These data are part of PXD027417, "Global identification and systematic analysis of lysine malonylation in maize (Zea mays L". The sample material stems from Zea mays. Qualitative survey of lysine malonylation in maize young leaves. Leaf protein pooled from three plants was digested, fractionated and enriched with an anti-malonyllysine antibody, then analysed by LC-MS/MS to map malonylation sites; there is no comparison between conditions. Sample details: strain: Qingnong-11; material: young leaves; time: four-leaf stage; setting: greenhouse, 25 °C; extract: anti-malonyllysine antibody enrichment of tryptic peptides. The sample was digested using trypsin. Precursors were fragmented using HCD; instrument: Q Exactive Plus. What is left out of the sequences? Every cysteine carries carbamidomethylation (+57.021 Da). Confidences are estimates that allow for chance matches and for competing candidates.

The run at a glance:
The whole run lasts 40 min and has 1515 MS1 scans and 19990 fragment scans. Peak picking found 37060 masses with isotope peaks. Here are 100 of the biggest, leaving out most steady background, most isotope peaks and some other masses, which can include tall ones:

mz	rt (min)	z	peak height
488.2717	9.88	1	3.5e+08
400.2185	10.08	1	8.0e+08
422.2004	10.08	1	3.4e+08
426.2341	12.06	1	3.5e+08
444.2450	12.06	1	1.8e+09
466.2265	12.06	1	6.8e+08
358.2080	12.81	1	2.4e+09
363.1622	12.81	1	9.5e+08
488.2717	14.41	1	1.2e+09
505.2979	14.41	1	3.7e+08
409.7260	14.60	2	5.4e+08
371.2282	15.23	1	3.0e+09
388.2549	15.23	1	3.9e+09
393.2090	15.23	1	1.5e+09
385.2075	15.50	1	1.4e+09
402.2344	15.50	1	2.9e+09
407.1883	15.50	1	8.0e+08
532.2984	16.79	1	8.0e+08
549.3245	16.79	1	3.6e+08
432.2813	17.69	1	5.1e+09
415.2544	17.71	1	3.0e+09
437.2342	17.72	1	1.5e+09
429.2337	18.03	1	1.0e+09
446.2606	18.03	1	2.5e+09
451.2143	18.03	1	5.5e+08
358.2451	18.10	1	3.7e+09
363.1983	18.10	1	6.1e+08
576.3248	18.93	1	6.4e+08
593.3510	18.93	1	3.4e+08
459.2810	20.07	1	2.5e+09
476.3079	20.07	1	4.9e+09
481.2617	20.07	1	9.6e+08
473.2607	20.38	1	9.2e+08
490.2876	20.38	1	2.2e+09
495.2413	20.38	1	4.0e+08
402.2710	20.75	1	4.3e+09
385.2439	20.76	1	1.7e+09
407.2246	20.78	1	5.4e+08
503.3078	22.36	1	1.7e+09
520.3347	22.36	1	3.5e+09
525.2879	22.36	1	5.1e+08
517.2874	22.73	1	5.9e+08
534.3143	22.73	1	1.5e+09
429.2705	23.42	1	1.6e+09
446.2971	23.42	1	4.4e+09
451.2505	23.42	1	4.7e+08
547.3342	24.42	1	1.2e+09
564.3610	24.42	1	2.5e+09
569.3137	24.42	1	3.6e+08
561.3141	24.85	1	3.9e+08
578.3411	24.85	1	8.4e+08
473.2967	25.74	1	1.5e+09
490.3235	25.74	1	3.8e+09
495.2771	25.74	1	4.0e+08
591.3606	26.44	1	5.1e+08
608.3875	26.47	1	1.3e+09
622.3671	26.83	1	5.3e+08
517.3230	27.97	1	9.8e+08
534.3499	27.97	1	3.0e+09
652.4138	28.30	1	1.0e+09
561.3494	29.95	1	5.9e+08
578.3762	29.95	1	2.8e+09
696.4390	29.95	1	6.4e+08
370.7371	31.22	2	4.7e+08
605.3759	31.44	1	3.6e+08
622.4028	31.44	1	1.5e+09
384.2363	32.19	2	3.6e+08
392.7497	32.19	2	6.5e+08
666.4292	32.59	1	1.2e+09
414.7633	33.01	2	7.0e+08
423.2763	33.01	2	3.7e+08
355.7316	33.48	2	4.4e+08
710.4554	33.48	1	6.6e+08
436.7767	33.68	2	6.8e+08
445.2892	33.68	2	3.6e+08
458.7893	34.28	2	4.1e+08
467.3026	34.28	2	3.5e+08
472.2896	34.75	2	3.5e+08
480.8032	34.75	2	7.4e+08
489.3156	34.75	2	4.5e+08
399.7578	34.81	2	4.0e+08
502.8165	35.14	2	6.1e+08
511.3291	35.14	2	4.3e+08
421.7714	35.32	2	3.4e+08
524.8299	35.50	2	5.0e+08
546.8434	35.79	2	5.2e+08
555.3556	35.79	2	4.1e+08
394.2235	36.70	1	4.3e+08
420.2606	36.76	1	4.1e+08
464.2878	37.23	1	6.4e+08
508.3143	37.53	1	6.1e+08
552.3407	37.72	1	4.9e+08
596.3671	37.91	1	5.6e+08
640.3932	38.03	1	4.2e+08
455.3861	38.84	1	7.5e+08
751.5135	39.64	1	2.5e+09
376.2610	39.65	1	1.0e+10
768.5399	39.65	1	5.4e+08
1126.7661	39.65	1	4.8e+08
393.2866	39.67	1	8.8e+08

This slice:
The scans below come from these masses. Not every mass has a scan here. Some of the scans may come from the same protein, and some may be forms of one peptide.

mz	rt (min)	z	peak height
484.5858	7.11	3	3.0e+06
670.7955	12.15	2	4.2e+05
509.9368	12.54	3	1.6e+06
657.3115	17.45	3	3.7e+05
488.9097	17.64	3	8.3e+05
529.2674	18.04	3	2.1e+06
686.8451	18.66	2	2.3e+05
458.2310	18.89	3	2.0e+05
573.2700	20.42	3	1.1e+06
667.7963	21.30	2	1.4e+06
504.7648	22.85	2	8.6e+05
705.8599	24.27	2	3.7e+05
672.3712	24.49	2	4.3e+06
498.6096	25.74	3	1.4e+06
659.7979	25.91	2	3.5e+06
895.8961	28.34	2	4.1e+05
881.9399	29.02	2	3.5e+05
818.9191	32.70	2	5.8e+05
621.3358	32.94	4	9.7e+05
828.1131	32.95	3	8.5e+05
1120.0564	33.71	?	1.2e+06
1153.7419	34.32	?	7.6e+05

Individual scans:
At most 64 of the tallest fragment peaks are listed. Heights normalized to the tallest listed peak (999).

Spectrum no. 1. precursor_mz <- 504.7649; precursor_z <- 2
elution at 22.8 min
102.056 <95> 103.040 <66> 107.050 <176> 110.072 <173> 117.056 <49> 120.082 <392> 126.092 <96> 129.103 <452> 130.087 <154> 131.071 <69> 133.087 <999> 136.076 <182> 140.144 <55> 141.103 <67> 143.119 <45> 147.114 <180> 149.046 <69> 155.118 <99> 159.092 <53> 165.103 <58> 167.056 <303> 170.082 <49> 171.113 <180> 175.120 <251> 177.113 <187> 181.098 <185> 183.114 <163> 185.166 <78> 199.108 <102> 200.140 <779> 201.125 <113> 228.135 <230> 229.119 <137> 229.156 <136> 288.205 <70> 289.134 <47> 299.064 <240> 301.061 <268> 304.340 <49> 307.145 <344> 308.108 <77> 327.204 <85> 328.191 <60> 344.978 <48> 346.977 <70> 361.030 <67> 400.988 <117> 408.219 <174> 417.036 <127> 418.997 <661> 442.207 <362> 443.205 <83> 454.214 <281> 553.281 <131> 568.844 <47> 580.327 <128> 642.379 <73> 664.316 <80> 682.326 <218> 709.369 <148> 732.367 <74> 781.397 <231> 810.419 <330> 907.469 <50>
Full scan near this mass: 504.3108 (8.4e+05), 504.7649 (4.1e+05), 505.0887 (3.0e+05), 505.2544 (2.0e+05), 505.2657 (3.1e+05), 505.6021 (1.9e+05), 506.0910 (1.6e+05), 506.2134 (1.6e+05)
Matches:
1) NLVEVFCK (confidence 0.99)
Protein: Plasma membrane ATPase (ZEAMMB73_Zm00001d026490, A0A1D6JGC8)
Marked peaks:
102.056 imm(E)
120.082 imm(F)
129.103 y1-H2O
130.087 y1-NH3
147.114 y1
200.140 a2
228.135 b2
289.134 y2-H2O
307.145 y2
327.204 b3
328.191 int(VEV)
454.214 y3
553.281 y4
664.316 y5-H2O
682.326 y5
781.397 y6

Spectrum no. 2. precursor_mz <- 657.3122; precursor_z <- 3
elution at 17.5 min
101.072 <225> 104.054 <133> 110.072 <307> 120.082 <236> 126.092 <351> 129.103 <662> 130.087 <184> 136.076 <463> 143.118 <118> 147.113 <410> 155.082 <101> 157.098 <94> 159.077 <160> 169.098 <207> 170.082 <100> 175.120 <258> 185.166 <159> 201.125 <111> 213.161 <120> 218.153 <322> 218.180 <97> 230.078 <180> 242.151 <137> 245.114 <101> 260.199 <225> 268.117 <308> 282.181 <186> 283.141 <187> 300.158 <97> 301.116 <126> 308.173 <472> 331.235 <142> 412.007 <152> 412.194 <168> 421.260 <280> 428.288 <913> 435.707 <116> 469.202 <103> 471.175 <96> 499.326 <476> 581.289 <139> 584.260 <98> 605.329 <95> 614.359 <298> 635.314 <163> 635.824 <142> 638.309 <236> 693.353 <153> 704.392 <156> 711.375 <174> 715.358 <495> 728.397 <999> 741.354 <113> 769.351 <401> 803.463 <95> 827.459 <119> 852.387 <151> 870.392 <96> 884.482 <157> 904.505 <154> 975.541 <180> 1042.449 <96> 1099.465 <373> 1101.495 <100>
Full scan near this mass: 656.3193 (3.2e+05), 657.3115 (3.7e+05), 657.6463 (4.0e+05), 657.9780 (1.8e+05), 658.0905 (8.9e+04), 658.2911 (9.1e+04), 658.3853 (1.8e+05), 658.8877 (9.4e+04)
Matches:
1) K(+86.00)HICGMTGDGVNDAPALK (confidence 0.99)
Protein: a variant or close relative of Plasma membrane ATPase (ZEAMMB73_Zm00001d026490, A0A1D6JGC8)
Marked peaks:
104.054 imm(M)
110.072 imm(H)
129.103 y1-H2O
130.087 y1-NH3
147.113 y1
230.078 int(GDG)
260.199 y2
282.181 int(PAL)
301.116 int(NDA)
331.235 y3
428.288 y4
499.326 y5
614.359 y6
711.375 y7-NH3
728.397 y7
827.459 y8
884.482 y9

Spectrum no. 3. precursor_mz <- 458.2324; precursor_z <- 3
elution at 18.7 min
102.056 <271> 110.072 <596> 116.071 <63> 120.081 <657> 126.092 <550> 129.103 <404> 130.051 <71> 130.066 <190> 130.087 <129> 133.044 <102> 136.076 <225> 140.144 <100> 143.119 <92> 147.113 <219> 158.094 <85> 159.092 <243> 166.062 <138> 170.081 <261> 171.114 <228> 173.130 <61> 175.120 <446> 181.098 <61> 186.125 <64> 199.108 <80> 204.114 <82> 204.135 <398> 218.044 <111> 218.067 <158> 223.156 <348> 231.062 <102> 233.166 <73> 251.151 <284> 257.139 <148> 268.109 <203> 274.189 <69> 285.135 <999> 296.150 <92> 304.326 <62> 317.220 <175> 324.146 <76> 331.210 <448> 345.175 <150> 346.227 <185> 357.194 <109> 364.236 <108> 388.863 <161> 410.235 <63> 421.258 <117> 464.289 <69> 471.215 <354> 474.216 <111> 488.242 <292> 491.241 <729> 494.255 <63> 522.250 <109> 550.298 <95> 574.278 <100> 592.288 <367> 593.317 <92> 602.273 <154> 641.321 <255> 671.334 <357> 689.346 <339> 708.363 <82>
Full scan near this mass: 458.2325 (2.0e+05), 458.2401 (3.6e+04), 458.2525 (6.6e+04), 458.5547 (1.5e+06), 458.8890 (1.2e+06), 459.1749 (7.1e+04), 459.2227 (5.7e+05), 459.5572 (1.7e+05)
Matches:
1) HIIGEN(+0.98)DEFIGK (confidence 0.90)
2) HIIGENDEFIGK via the M+1 peak (confidence 0.05)
A deamidated peptide is hard to tell from a heavier isotope of the unmodified one.
Protein: Triosephosphate isomerase, chloroplastic (TPIC_0, A0A3L6DWP3)
Marked peaks, assuming the first:
102.056 imm(E)
110.072 imm(H)
120.081 imm(F)
129.103 y1-H2O
130.087 y1-NH3
147.113 y1
186.125 y2-H2O
204.135 y2
223.156 a2
251.151 b2
317.220 y3
346.227 b3-H2O
364.236 b3
421.258 b4
464.289 y4
550.298 b5
708.363 y6

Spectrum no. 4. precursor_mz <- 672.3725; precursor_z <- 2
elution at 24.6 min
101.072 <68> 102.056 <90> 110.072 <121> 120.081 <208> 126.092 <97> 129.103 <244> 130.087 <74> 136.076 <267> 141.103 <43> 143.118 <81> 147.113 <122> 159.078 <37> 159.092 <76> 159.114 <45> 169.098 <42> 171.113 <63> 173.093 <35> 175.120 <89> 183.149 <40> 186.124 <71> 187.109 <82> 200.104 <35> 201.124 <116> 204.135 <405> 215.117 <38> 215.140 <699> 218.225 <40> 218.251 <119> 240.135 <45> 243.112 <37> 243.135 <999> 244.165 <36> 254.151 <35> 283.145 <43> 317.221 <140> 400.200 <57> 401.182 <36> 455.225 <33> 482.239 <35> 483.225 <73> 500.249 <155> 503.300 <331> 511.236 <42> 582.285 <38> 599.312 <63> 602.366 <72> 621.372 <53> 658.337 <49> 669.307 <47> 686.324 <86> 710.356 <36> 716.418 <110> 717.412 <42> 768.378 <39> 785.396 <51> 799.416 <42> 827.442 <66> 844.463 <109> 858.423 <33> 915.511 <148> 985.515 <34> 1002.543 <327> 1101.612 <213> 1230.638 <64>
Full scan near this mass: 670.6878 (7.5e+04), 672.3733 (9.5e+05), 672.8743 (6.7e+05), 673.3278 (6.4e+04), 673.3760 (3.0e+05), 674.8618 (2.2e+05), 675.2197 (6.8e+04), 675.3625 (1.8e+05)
Matches:
1) IEVSAQNVWIGK (confidence 0.99)
Protein: Triosephosphate isomerase, chloroplastic (TPIC_0, A0A3L6DWP3)
Marked peaks:
101.072 imm(Q)
102.056 imm(E)
129.103 y1-H2O
130.087 y1-NH3
143.118 int(IG-CO)
147.113 y1
159.078 int(SA)
159.092 imm(W)
171.113 int(IG)
186.124 y2-H2O
187.109 y2-NH3
200.104 int(AQ)
204.135 y2
215.117 int(QN-CO)
215.140 a2
243.112 int(QN)
243.135 b2
317.221 y3
400.200 int(NVW)
401.182 int(SAQN)
503.300 y4
602.366 y5
716.418 y6
717.412 y6+i
827.442 y7-NH3
844.463 y7
915.511 y8
985.515 y9-NH3
1002.543 y9
1101.612 y10

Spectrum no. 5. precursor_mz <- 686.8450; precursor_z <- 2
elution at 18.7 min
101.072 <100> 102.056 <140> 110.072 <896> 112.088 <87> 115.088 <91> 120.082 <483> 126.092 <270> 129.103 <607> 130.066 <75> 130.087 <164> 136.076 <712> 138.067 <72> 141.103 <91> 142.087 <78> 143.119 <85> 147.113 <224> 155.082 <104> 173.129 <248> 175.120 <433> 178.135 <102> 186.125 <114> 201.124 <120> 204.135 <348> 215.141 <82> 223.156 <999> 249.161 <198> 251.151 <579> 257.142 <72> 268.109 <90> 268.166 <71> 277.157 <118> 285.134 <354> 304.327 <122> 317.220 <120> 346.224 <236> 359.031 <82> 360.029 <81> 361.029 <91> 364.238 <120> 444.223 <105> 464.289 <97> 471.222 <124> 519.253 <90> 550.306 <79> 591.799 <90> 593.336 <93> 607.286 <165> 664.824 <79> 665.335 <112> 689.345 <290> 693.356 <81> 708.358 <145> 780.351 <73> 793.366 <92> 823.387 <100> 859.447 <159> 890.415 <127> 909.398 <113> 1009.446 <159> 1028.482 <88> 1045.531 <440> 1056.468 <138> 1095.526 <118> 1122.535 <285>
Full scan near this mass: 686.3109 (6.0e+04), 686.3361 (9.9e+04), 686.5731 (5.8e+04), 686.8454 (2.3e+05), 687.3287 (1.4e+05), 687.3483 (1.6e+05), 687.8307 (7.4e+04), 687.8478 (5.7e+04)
The same neutral mass as scan 3, in a different charge state and at about the same time. The peaks in common include that scan's b2, b3, b5, y1, y2, y3, y4 and y6.
Matches:
1) HIIGEN(+0.98)DEFIGK (confidence 0.99)
Protein: Triosephosphate isomerase, chloroplastic (TPIC_0, A0A3L6DWP3)
Marked peaks:
102.056 imm(E)
110.072 imm(H)
120.082 imm(F)
129.103 y1-H2O
130.087 y1-NH3
147.113 y1
186.125 y2-H2O
204.135 y2
223.156 a2
251.151 b2
317.220 y3
346.224 b3-H2O
364.238 b3
464.289 y4
550.306 b5
593.336 y5
665.335 b6
708.358 y6
780.351 b7
823.387 y7
909.398 b8
1009.446 y9
1028.482 a9
1056.468 b9
1122.535 y10

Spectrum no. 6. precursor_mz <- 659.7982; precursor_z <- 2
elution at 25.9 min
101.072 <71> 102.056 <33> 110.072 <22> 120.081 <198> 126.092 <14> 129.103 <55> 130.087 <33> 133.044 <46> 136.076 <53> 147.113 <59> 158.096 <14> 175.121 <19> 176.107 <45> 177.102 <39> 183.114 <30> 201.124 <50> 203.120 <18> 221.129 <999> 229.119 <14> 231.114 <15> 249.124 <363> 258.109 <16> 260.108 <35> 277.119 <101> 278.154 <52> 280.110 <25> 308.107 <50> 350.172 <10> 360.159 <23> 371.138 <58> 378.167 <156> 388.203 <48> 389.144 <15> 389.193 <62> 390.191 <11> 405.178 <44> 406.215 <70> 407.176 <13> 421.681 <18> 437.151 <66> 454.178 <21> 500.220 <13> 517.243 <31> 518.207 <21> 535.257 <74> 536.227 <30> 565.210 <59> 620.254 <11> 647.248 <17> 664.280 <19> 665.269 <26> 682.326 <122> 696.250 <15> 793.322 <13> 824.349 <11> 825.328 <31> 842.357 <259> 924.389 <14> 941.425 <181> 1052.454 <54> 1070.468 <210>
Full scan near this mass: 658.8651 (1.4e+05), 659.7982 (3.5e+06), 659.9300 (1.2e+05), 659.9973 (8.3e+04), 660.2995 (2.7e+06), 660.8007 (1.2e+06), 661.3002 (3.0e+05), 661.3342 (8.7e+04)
Matches:
1) TFEVCFEQMK (confidence 0.99)
Protein: Triosephosphate isomerase, chloroplastic (TPIC_0, A0A3L6DWP3)
Marked peaks:
101.072 imm(Q)
102.056 imm(E)
120.081 imm(F)
129.103 y1-H2O
130.087 y1-NH3
133.044 imm(C(cam))
147.113 y1
201.124 int(EV-CO)
221.129 a2
229.119 int(EV)
231.114 b2-H2O
249.124 b2
258.109 int(EQ)
260.108 int(VC)
277.119 int(FE)
278.154 y2
280.110 int(CF-CO)
308.107 int(CF)
350.172 a3
360.159 b3-H2O
371.138 int(EVC-H2O)
378.167 b3
388.203 y3-H2O
389.144 int(EVC)
405.178 int(FEQ)
406.215 y3
407.176 int(VCF)
421.681 y6^2
437.151 int(CFE)
517.243 y4-H2O
535.257 y4
536.227 int(FEVC)
565.210 int(CFEQ)
682.326 y5
824.349 y6-H2O
825.328 y6-NH3
842.357 y6
941.425 y7
1052.454 y8-H2O
1070.468 y8

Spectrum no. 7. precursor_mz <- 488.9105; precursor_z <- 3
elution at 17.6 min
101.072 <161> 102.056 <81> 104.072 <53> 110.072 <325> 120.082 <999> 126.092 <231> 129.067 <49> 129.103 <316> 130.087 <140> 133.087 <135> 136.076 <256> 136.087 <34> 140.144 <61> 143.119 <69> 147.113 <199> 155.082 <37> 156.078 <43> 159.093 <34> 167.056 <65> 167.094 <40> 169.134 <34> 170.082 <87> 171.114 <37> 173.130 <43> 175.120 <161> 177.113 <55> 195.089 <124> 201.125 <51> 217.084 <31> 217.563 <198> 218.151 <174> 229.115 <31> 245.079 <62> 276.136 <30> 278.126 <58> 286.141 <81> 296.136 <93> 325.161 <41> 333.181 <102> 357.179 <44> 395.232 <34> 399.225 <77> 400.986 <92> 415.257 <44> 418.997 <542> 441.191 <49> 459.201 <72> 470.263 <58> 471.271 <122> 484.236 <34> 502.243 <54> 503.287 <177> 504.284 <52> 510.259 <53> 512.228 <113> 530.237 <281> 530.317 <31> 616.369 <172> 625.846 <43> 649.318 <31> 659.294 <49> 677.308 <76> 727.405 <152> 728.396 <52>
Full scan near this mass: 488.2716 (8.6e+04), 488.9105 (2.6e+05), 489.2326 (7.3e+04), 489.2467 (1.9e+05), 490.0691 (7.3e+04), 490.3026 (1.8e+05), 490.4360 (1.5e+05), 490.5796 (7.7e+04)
Matches:
1) GHTYAFQLK(+86.00)DAK (confidence 0.99)
Protein: Lamin-like protein (At5g15350_3, A0A3L6E677)
Marked peaks:
101.072 imm(Q)
110.072 imm(H)
120.082 imm(F)
129.103 y1-H2O
130.087 y1-NH3
136.076 imm(Y)
147.113 y1
167.094 y3^2
195.089 b2
201.125 y2-NH3
218.151 y2
276.136 int(FQ)
278.126 b3-H2O
296.136 b3
333.181 y3
441.191 b4-H2O
459.201 b4
502.243 a5
512.228 b5-H2O
530.237 b5
649.318 a6
659.294 b6-H2O
677.308 b6

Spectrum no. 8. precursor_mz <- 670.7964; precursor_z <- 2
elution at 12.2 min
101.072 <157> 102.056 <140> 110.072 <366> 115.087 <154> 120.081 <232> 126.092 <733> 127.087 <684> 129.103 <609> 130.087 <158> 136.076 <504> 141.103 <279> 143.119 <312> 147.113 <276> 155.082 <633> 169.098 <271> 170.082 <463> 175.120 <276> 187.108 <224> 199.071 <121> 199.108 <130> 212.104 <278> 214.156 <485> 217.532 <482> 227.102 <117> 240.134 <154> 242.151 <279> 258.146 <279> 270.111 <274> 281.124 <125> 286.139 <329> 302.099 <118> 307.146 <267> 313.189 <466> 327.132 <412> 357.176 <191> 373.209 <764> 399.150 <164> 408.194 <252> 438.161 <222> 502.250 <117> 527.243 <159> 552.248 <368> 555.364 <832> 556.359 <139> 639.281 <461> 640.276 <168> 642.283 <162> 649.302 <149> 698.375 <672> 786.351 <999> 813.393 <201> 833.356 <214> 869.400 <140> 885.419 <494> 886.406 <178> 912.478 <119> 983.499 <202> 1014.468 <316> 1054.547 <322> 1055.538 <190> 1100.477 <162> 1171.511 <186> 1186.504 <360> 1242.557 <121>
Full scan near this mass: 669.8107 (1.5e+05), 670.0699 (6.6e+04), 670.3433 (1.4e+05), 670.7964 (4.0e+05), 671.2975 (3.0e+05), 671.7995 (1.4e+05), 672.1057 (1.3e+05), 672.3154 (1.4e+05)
Matches:
1) GPGDEVFSGSTCK (confidence 0.99)
Protein: Plasma membrane ATPase (ZEAMMB73_Zm00001d026490, A0A1D6JGC8)
Marked peaks:
102.056 imm(E)
120.081 imm(F)
127.087 a2
129.103 y1-H2O
130.087 y1-NH3
147.113 y1
155.082 b2
212.104 b3
270.111 int(PGD)
302.099 int(GDE)
307.146 y2
327.132 b4
399.150 int(PGDE)
408.194 y3
438.161 b5-H2O
552.248 y5
639.281 y6
640.276 y6+i
642.283 y12^2
786.351 y7
885.419 y8
1014.468 y9
1186.504 y11

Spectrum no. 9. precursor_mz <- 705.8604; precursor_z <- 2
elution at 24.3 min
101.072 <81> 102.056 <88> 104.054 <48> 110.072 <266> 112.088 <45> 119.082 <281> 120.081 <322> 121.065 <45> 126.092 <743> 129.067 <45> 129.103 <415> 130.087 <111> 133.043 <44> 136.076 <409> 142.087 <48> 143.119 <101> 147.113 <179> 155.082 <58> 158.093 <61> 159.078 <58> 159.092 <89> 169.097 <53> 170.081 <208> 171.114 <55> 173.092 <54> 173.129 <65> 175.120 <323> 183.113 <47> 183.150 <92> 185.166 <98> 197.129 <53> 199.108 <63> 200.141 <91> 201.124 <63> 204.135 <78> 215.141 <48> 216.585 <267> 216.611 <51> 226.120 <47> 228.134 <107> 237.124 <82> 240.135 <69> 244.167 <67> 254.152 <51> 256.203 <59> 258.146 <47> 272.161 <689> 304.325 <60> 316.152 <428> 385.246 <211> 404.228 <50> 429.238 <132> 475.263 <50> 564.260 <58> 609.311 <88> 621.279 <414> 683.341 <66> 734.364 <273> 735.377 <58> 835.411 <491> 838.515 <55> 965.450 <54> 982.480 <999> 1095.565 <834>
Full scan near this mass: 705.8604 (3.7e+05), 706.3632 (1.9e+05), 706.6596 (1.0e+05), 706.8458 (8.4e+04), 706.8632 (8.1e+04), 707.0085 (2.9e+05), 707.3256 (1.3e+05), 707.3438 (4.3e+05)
Matches:
1) TK(+86.00)IFTLGCTQR (confidence 0.99)
Protein: Reverse transcriptase domain-containing protein (Zm00014a_016684, A0A3L6GA57)
Marked peaks:
101.072 imm(Q)
112.088 imm(R-NH3)
120.081 imm(F)
133.043 imm(C(cam))
143.119 int(LG-CO)
158.093 y1-NH3
171.114 int(LG)
175.120 y1
197.129 int(TL-H2O)
215.141 int(TL)
254.152 int(TLG-H2O)
272.161 int(TLG)
316.152 b2
404.228 y3
429.238 b3
475.263 int(K(+86.00)IF)
564.260 y4
621.279 y5
734.364 y6
735.377 y6+i
835.411 y7
965.450 y8-NH3
982.480 y8
1095.565 y9

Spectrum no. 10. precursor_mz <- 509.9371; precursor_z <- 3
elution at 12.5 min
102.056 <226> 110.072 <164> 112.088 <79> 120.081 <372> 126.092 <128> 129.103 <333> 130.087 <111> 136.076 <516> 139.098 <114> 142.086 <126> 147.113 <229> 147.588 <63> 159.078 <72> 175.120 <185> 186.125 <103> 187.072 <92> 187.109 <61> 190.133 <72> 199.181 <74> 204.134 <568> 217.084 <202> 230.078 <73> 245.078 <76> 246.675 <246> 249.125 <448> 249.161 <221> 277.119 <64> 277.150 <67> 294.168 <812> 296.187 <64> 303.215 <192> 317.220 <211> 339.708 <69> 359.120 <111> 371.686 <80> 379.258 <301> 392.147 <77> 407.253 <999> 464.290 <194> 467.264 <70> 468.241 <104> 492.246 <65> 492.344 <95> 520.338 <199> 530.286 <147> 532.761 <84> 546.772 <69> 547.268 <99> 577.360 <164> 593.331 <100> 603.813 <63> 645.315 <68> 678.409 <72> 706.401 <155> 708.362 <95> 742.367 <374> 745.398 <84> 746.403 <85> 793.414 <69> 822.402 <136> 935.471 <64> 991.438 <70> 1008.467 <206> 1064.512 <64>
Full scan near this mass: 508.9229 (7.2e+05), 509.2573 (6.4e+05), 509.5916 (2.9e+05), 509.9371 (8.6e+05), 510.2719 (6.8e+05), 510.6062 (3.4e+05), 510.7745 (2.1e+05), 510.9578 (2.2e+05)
Relative to scan 5, the neutral mass is about 155.11 Da heavier. The peaks in common include that scan's y1, y2, y3, y4, y5 and y6. Shifted by that mass: scan 5's b7 to 935.471 (b8 here), b8 to 1064.512 (b9 here).
Matches:
1) RHIIGENDEFIGK (confidence 0.99)
Protein: Triosephosphate isomerase, chloroplastic (TPIC_0, A0A3L6DWP3)
Marked peaks:
102.056 imm(E)
110.072 imm(H)
112.088 imm(R-NH3)
120.081 imm(F)
129.103 y1-H2O
130.087 y1-NH3
147.113 y1
147.588 b2^2
159.078 int(GE-CO)
186.125 y2-H2O
187.072 int(GE)
187.109 y2-NH3
204.134 y2
217.084 int(DE-CO)
230.078 int(ND)
245.078 int(DE)
249.125 int(EF-CO)
277.119 int(EF)
294.168 b2
317.220 y3
359.120 int(END)
379.258 a3
392.147 int(DEF)
407.253 b3
464.290 y4
468.241 b8^2
492.344 a4
520.338 b4
532.761 b9^2
577.360 b5
593.331 y5
678.409 a6
706.401 b6
708.362 y6
822.402 y7
935.471 b8
991.438 y9-NH3
1008.467 y9
1064.512 b9

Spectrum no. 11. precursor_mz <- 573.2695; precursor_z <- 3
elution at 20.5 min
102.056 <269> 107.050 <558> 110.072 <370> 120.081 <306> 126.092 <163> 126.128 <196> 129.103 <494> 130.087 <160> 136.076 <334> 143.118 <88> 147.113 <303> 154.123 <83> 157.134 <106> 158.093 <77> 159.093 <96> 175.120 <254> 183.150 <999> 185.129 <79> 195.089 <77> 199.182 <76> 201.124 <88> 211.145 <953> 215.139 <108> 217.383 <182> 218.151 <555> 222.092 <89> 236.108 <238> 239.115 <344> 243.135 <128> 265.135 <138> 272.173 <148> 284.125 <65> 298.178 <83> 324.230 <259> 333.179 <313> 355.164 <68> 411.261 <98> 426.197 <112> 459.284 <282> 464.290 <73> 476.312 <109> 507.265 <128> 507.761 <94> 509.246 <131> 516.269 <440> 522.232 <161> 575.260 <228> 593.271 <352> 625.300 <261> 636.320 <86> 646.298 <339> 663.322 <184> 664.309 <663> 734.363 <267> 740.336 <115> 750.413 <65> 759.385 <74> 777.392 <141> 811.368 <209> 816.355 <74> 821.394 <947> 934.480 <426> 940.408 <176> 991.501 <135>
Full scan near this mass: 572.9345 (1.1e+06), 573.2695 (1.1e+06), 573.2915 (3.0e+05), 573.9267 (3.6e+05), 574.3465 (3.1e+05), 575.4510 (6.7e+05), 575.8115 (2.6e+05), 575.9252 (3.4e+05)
Matches:
1) M(+15.99)TSVTQNQFGFMPGR via the M+1 peak (confidence 0.60)
2) EDFGGGHPDPNLTYAK (confidence 0.05)
Different peptides fit this precursor.
Protein: Reverse transcriptase domain-containing protein (Zm00014a_016684, A0A3L6GA57), if the peptide is right
Marked peaks, assuming the first:
120.081 imm(F)
158.093 y1-NH3
175.120 y1
646.298 b6-H2O
664.309 b6
811.368 y7

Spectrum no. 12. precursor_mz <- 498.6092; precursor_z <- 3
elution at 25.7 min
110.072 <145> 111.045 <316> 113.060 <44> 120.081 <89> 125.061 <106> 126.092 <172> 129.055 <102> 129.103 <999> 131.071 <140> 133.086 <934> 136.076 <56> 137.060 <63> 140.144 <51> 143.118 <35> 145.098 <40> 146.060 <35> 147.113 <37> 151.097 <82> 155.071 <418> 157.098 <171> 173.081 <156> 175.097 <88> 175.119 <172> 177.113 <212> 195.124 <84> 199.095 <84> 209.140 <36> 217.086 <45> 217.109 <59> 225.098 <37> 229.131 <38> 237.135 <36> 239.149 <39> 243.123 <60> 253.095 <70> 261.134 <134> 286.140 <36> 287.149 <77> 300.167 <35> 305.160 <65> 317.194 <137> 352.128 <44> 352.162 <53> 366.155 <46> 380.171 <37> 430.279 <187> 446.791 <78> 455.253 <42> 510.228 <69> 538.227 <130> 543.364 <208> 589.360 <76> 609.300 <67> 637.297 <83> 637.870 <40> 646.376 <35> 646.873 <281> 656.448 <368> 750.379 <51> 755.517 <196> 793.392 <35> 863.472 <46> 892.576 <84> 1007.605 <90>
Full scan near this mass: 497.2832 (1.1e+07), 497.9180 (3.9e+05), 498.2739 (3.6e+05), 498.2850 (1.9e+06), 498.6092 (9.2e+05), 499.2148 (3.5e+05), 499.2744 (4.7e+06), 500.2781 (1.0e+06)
Matches:
1) GVDK(+86.00)DHVLLLAAR via the M+1 peak (confidence 0.90)
Protein: Plasma membrane ATPase (ZEAMMB73_Zm00001d026490, A0A1D6JGC8)
Marked peaks:
110.072 imm(H)
129.103 a2
157.098 b2
175.119 y1
229.131 y2-NH3
300.167 y3-NH3
317.194 y3
352.162 int(DHV)
430.279 y4
446.791 y8^2
543.364 y5
656.448 y6
755.517 y7
892.576 y8
1007.605 y9

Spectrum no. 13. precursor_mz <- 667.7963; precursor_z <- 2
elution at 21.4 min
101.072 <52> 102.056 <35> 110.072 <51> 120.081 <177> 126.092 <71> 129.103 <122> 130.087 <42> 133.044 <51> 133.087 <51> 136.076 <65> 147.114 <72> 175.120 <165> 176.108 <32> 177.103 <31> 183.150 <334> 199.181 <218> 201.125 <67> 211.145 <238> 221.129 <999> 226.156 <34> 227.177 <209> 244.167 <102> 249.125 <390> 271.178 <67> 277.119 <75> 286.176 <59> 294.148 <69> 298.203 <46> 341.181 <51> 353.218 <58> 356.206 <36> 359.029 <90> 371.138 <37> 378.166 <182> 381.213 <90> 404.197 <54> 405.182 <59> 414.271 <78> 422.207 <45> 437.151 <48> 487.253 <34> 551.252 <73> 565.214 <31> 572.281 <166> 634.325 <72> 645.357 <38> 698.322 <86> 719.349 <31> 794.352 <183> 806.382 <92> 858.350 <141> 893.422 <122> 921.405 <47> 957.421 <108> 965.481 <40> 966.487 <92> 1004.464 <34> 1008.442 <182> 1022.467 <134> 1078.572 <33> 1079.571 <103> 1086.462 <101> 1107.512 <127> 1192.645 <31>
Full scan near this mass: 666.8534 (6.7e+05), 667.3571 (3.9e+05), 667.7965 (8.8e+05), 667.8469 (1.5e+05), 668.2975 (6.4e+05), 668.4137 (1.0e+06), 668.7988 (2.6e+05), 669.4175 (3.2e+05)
Relative to scan 6, the neutral mass is about 16.00 Da heavier. The peaks in common include scan 6's b2, b3 and y1. Shifted by that mass: scan 6's y2 to 294.148, y3 to 422.207, y4 to 551.252, y5 to 698.322, y6 to 858.350.
Matches:
1) TFEVCFEQM(+15.99)K (confidence 0.99)
Protein: Triosephosphate isomerase, chloroplastic (TPIC_0, A0A3L6DWP3)
Marked peaks:
101.072 imm(Q)
102.056 imm(E)
120.081 imm(F)
129.103 y1-H2O
130.087 y1-NH3
133.044 imm(C(cam))
147.114 y1
221.129 a2
249.125 b2
277.119 y2-NH3
294.148 y2
378.166 b3
404.197 y3-H2O
405.182 y3-NH3
422.207 y3
437.151 int(CFE)
487.253 y4-CH4SO
551.252 y4
565.214 int(CFEQ)
634.325 y5-CH4SO
698.322 y5
794.352 y6-CH4SO
858.350 y6
893.422 y7-CH4SO
957.421 y7
1022.467 y8-CH4SO
1086.462 y8

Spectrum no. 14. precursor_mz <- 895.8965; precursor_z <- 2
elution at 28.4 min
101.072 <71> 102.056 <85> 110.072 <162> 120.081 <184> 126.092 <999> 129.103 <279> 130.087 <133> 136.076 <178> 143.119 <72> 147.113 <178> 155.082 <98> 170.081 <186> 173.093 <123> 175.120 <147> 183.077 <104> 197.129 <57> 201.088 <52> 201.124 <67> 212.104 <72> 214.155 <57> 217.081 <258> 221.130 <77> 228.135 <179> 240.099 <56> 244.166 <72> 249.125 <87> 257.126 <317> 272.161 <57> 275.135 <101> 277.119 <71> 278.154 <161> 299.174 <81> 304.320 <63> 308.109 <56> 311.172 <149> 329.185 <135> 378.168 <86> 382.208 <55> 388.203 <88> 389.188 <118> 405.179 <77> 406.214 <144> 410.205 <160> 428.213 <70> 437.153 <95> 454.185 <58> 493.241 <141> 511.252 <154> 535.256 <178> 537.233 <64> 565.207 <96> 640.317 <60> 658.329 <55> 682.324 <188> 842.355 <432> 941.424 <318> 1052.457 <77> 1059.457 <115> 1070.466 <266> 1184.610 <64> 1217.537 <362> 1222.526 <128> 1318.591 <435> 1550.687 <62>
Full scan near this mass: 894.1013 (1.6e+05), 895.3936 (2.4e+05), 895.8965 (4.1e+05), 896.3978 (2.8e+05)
Matches:
1) EAGK(+86.00)TFEVCFEQMK via the M+1 peak (confidence 0.90)
Protein: Triosephosphate isomerase, chloroplastic (TPIC_0, A0A3L6DWP3)
Marked peaks:
101.072 imm(Q)
102.056 a1
120.081 imm(F)
129.103 y1-H2O
130.087 y1-NH3
147.113 y1
173.093 a2
183.077 b2-H2O
201.088 b2
240.099 b3-H2O
278.154 y2
378.168 int(TFE)
388.203 y3-H2O
389.188 y3-NH3
405.179 int(FEQ)
406.214 y3
437.153 int(CFE)
535.256 y4
565.207 int(CFEQ)
682.324 y5
842.355 y6
941.424 y7
1052.457 y8-H2O
1070.466 y8
1217.537 y9
1318.591 y10

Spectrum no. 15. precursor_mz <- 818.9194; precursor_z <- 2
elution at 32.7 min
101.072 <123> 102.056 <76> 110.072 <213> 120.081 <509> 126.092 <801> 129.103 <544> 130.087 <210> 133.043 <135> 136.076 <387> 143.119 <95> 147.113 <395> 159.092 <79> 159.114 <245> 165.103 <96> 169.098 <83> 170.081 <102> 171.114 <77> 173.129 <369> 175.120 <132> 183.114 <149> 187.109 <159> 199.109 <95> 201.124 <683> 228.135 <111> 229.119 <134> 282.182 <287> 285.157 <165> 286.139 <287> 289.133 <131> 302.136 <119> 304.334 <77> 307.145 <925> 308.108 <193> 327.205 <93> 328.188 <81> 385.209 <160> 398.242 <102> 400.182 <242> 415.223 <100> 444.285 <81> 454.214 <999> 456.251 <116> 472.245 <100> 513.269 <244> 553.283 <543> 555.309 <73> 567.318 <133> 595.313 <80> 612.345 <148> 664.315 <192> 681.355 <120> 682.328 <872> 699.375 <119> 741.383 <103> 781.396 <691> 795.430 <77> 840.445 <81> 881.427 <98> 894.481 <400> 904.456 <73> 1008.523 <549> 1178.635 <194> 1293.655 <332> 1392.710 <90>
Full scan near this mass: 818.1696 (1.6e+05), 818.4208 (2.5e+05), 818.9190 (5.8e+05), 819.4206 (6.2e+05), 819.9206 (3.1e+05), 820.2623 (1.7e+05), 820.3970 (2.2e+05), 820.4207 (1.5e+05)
Compared with scan 1, this peptide measures about 628.31 Da heavier. Shared peaks include scan 1's y1, y2, y3, y4, y5 and y6.
Matches:
1) LSVDK(+86.00)NLVEVFCK (confidence 0.99)
Protein: Plasma membrane ATPase (ZEAMMB73_Zm00001d026490, A0A1D6JGC8)
Marked peaks:
102.056 imm(E)
120.081 imm(F)
129.103 y1-H2O
130.087 y1-NH3
133.043 imm(C(cam))
147.113 y1
159.114 int(SV-CO)
169.098 int(SV-H2O)
173.129 a2
183.114 b2-H2O
187.109 int(SV)
201.124 b2
228.135 int(NL)
229.119 int(VE)
282.182 b3-H2O
289.133 y2-H2O
302.136 int(SVD)
307.145 y2
308.108 int(FC)
327.205 int(NLV)
328.188 int(VEV)
415.223 b4
454.214 y3
456.251 int(NLVE)
553.283 y4
664.315 y5-H2O
682.328 y5
781.396 y6
894.481 y7
1008.523 y8

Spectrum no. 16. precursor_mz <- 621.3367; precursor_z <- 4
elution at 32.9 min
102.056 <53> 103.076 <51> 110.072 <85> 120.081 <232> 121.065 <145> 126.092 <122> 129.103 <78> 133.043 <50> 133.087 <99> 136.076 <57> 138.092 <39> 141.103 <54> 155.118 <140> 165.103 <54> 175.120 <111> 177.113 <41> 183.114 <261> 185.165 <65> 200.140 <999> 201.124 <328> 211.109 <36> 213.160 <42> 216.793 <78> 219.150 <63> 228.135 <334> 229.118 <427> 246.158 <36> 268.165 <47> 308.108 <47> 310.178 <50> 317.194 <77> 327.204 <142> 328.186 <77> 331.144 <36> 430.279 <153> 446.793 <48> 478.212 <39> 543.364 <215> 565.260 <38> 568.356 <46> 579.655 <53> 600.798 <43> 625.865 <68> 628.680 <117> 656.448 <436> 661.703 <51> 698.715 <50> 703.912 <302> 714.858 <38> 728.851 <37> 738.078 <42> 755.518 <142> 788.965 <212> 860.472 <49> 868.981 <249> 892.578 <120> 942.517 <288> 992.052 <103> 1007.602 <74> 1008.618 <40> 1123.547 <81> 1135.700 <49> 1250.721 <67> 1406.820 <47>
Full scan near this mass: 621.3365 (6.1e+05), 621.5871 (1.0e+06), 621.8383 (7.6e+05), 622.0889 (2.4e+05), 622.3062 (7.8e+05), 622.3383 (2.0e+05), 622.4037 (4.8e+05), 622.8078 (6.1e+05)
Matches:
1) NLVEVFCK(+86.00)GVDKDHVLLLAAR (confidence 0.99)
Protein: Plasma membrane ATPase (ZEAMMB73_Zm00001d026490, A0A1D6JGC8)
Marked peaks:
102.056 imm(E)
110.072 imm(H)
120.081 imm(F)
133.043 imm(C(cam))
175.120 y1
185.165 int(LV-CO)
200.140 a2
201.124 int(VE-CO)
211.109 b2-NH3
213.160 int(LV)
228.135 b2
229.118 int(VE)
246.158 y2
308.108 int(FC)
310.178 b3-NH3
317.194 y3
327.204 b3
328.186 int(VEV)
430.279 y4
446.793 y8^2
543.364 y5
568.356 y10^2
625.865 y11^2
656.448 y6
703.912 y13^2
755.518 y7
892.578 y8
1007.602 y9
1008.618 y9+i
1135.700 y10
1250.721 y11
1406.820 y13

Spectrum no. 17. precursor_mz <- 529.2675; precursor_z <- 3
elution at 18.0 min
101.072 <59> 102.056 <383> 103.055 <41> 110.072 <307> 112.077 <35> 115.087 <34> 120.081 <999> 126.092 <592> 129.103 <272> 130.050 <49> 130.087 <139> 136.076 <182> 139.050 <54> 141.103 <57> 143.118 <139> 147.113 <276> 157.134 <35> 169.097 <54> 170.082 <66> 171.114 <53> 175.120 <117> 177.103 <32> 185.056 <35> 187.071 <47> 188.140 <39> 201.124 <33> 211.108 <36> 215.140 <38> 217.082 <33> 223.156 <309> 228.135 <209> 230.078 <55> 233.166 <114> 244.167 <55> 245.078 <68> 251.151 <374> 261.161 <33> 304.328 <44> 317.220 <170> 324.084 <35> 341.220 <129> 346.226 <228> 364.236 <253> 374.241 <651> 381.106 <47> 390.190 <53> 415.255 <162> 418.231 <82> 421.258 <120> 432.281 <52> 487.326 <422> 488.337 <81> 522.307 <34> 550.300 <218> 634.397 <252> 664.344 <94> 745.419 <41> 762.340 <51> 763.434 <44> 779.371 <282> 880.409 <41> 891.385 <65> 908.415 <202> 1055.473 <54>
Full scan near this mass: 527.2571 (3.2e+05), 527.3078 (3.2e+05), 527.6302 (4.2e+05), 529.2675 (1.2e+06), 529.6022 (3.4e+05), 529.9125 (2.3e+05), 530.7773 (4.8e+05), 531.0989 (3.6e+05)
Against scan 5, the neutral mass is about 213.11 Da heavier. Shared peaks include scan 5's b2, b3, b5 and y1.
Matches:
1) HIIGENDEFIGK(+86.00)K (confidence 0.99)
Protein: Triosephosphate isomerase, chloroplastic (TPIC_0, A0A3L6DWP3)
Marked peaks:
102.056 imm(E)
110.072 imm(H)
120.081 imm(F)
129.103 y1-H2O
130.087 y1-NH3
143.118 int(IG-CO)
147.113 y1
171.114 int(IG)
187.071 int(GE)
217.082 int(DE-CO)
223.156 a2
230.078 int(ND)
233.166 int(FI-CO)
245.078 int(DE)
251.151 b2
261.161 int(FI)
346.226 b3-H2O
364.236 b3
390.190 b7^2
418.231 y3
421.258 b4
522.307 a5
550.300 b5
664.344 b6
762.340 b7-NH3
779.371 b7
880.409 a8
891.385 b8-NH3
908.415 b8

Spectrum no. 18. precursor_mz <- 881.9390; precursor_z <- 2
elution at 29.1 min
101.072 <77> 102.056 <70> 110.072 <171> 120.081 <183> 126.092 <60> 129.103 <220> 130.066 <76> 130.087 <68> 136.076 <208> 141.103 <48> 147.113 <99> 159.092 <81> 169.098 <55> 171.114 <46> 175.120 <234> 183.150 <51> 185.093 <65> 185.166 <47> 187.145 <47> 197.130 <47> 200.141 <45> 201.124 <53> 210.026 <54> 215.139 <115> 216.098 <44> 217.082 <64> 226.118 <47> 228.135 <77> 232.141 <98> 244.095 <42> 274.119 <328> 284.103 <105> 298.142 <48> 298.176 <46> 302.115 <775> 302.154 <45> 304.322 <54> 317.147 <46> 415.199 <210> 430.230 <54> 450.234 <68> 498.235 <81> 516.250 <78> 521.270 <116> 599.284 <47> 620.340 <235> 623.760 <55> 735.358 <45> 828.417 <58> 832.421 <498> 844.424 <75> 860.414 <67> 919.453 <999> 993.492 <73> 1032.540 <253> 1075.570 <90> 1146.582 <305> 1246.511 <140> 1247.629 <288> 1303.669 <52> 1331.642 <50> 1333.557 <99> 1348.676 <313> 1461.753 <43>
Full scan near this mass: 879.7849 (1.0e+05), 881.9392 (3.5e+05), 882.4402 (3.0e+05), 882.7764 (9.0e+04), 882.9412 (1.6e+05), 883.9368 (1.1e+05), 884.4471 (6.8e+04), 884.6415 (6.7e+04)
Matches:
1) DWLTTNISPDVASSTR (confidence 0.99)
Protein: Triosephosphate isomerase, chloroplastic (TPIC_0, A0A3L6DWP3)
Marked peaks:
159.092 imm(W)
171.114 int(VA)
175.120 y1
185.093 int(SP)
187.145 int(LT-CO)
197.130 int(LT-H2O)
200.141 int(NI-CO)
201.124 int(IS)
215.139 int(LT)
216.098 int(TN)
228.135 int(NI)
274.119 a2
284.103 b2-H2O
298.176 int(ISP)
302.115 b2
317.147 int(TTN)
415.199 b3
430.230 int(LTTN)
450.234 y4
498.235 b4-H2O
516.250 b4
521.270 y5
599.284 b5-H2O
620.340 y6
832.421 y8
844.424 b7
919.453 y9
1032.540 y10
1146.582 y11
1247.629 y12
1331.642 y13-NH3
1348.676 y13
1461.753 y14

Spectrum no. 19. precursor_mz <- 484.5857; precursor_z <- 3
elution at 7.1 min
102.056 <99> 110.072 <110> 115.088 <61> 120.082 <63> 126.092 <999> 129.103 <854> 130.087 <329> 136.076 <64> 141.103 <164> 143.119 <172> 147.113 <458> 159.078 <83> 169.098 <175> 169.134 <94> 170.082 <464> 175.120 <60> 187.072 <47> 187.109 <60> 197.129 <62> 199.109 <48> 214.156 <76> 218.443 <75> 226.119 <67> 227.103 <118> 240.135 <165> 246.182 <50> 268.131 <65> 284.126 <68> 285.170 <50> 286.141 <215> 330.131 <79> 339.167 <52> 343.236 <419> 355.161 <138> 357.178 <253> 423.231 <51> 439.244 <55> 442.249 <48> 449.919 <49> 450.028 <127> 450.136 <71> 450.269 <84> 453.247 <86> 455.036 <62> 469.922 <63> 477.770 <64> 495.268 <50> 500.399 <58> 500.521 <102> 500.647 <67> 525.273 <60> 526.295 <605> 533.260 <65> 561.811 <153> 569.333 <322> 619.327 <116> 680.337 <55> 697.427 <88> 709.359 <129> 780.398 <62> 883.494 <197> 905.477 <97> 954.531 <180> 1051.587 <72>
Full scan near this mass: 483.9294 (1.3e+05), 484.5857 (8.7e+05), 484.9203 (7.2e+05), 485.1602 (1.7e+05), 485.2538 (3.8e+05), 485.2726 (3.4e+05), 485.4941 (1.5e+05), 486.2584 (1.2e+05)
Matches:
1) K(+86.00)DAPAGEKPEPVK (confidence 0.99)
Protein: 40S ribosomal protein S15-4 (ZEAMMB73_Zm00001d007810, A0A1D6F918)
Marked peaks:
102.056 imm(E)
129.103 y1-H2O
130.087 y1-NH3
147.113 y1
187.109 a1
226.119 int(PAG)
240.135 int(APA)
246.182 y2
284.126 int(DAP)
285.170 y5^2
330.131 b2
343.236 y3
355.161 int(DAPA)
423.231 int(PEPV)
442.249 y8^2
477.770 y9^2
526.295 y10^2
561.811 y11^2
569.333 y5
619.327 y12^2
697.427 y6
883.494 y8
954.531 y9
1051.587 y10

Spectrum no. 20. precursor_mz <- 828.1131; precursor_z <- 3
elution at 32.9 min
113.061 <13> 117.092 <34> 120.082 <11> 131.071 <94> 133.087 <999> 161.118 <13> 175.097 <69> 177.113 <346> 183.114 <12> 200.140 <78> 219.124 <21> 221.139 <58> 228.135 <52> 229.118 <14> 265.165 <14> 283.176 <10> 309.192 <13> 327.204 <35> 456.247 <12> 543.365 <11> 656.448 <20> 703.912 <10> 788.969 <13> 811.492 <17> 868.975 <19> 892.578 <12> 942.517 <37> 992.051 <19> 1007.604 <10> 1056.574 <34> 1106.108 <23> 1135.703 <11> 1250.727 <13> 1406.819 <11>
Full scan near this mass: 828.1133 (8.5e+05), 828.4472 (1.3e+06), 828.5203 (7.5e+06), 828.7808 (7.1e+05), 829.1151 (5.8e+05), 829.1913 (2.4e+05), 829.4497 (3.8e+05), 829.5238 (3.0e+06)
The same neutral mass as scan 16, at another charge and at about the same time. The peaks in common include scan 16's y5, y6, y8, y9, y10, y11, y13 and y13^2.
Matches:
1) NLVEVFCK(+86.00)GVDKDHVLLLAAR (confidence 0.90)
Protein: Plasma membrane ATPase (ZEAMMB73_Zm00001d026490, A0A1D6JGC8)
Marked peaks:
120.082 imm(F)
200.140 a2
228.135 b2
309.192 b3-H2O
327.204 b3
456.247 b4
543.365 y5
656.448 y6
703.912 y13^2
892.578 y8
1007.604 y9
1135.703 y10
1250.727 y11
1406.819 y13

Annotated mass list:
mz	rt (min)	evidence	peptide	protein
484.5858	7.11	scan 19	K(+86.00)DAPAGEKPEPVK	40S ribosomal protein S15-4 (A0A1D6F918)
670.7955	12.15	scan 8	GPGDEVFSGSTCK	Plasma membrane ATPase (A0A1D6JGC8)
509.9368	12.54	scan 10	RHIIGENDEFIGK	Triosephosphate isomerase, chloroplastic (A0A3L6DWP3)
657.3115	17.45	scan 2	K(+86.00)HICGMTGDGVNDAPALK	a variant or close relative of Plasma membrane ATPase (A0A1D6JGC8)
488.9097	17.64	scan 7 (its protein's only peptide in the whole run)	GHTYAFQLK(+86.00)DAK	Lamin-like protein (A0A3L6E677) (rests on one peptide)
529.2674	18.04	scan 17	HIIGENDEFIGK(+86.00)K	Triosephosphate isomerase, chloroplastic (A0A3L6DWP3)
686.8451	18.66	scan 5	HIIGEN(+0.98)DEFIGK	Triosephosphate isomerase, chloroplastic (A0A3L6DWP3)
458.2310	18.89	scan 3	HIIGEN(+0.98)DEFIGK	Triosephosphate isomerase, chloroplastic (A0A3L6DWP3)
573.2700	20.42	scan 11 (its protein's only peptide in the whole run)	M(+15.99)TSVTQNQFGFMPGR via the M+1 peak (uncertain)	Reverse transcriptase domain-containing protein (A0A3L6GA57), if the peptide is right (rests on one peptide)
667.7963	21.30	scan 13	TFEVCFEQM(+15.99)K	Triosephosphate isomerase, chloroplastic (A0A3L6DWP3)
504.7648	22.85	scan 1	NLVEVFCK	Plasma membrane ATPase (A0A1D6JGC8)
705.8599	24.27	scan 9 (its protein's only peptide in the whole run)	TK(+86.00)IFTLGCTQR	Reverse transcriptase domain-containing protein (A0A3L6GA57) (rests on one peptide)
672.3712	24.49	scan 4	IEVSAQNVWIGK	Triosephosphate isomerase, chloroplastic (A0A3L6DWP3)
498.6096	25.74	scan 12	GVDK(+86.00)DHVLLLAAR via the M+1 peak	Plasma membrane ATPase (A0A1D6JGC8)
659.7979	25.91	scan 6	TFEVCFEQMK	Triosephosphate isomerase, chloroplastic (A0A3L6DWP3)
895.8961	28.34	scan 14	EAGK(+86.00)TFEVCFEQMK via the M+1 peak	Triosephosphate isomerase, chloroplastic (A0A3L6DWP3)
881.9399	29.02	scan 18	DWLTTNISPDVASSTR	Triosephosphate isomerase, chloroplastic (A0A3L6DWP3)
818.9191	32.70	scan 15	LSVDK(+86.00)NLVEVFCK	Plasma membrane ATPase (A0A1D6JGC8)
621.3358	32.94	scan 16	NLVEVFCK(+86.00)GVDKDHVLLLAAR	Plasma membrane ATPase (A0A1D6JGC8)
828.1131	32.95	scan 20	NLVEVFCK(+86.00)GVDKDHVLLLAAR	Plasma membrane ATPase (A0A1D6JGC8)
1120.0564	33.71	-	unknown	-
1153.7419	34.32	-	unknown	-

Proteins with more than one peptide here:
- Scans 1, 2, 8, 12, 15, 16 and 20: 6 peptides of Plasma membrane ATPase (ZEAMMB73_Zm00001d026490, A0A1D6JGC8) or of its close relatives.
- Scans 3, 4, 5, 6, 10, 13, 14, 17 and 18: 7 peptides of Triosephosphate isomerase, chloroplastic (TPIC_0, A0A3L6DWP3). These scans cover residues 115-126, 155-168, 191-204 and 246-261 of its 311 residues.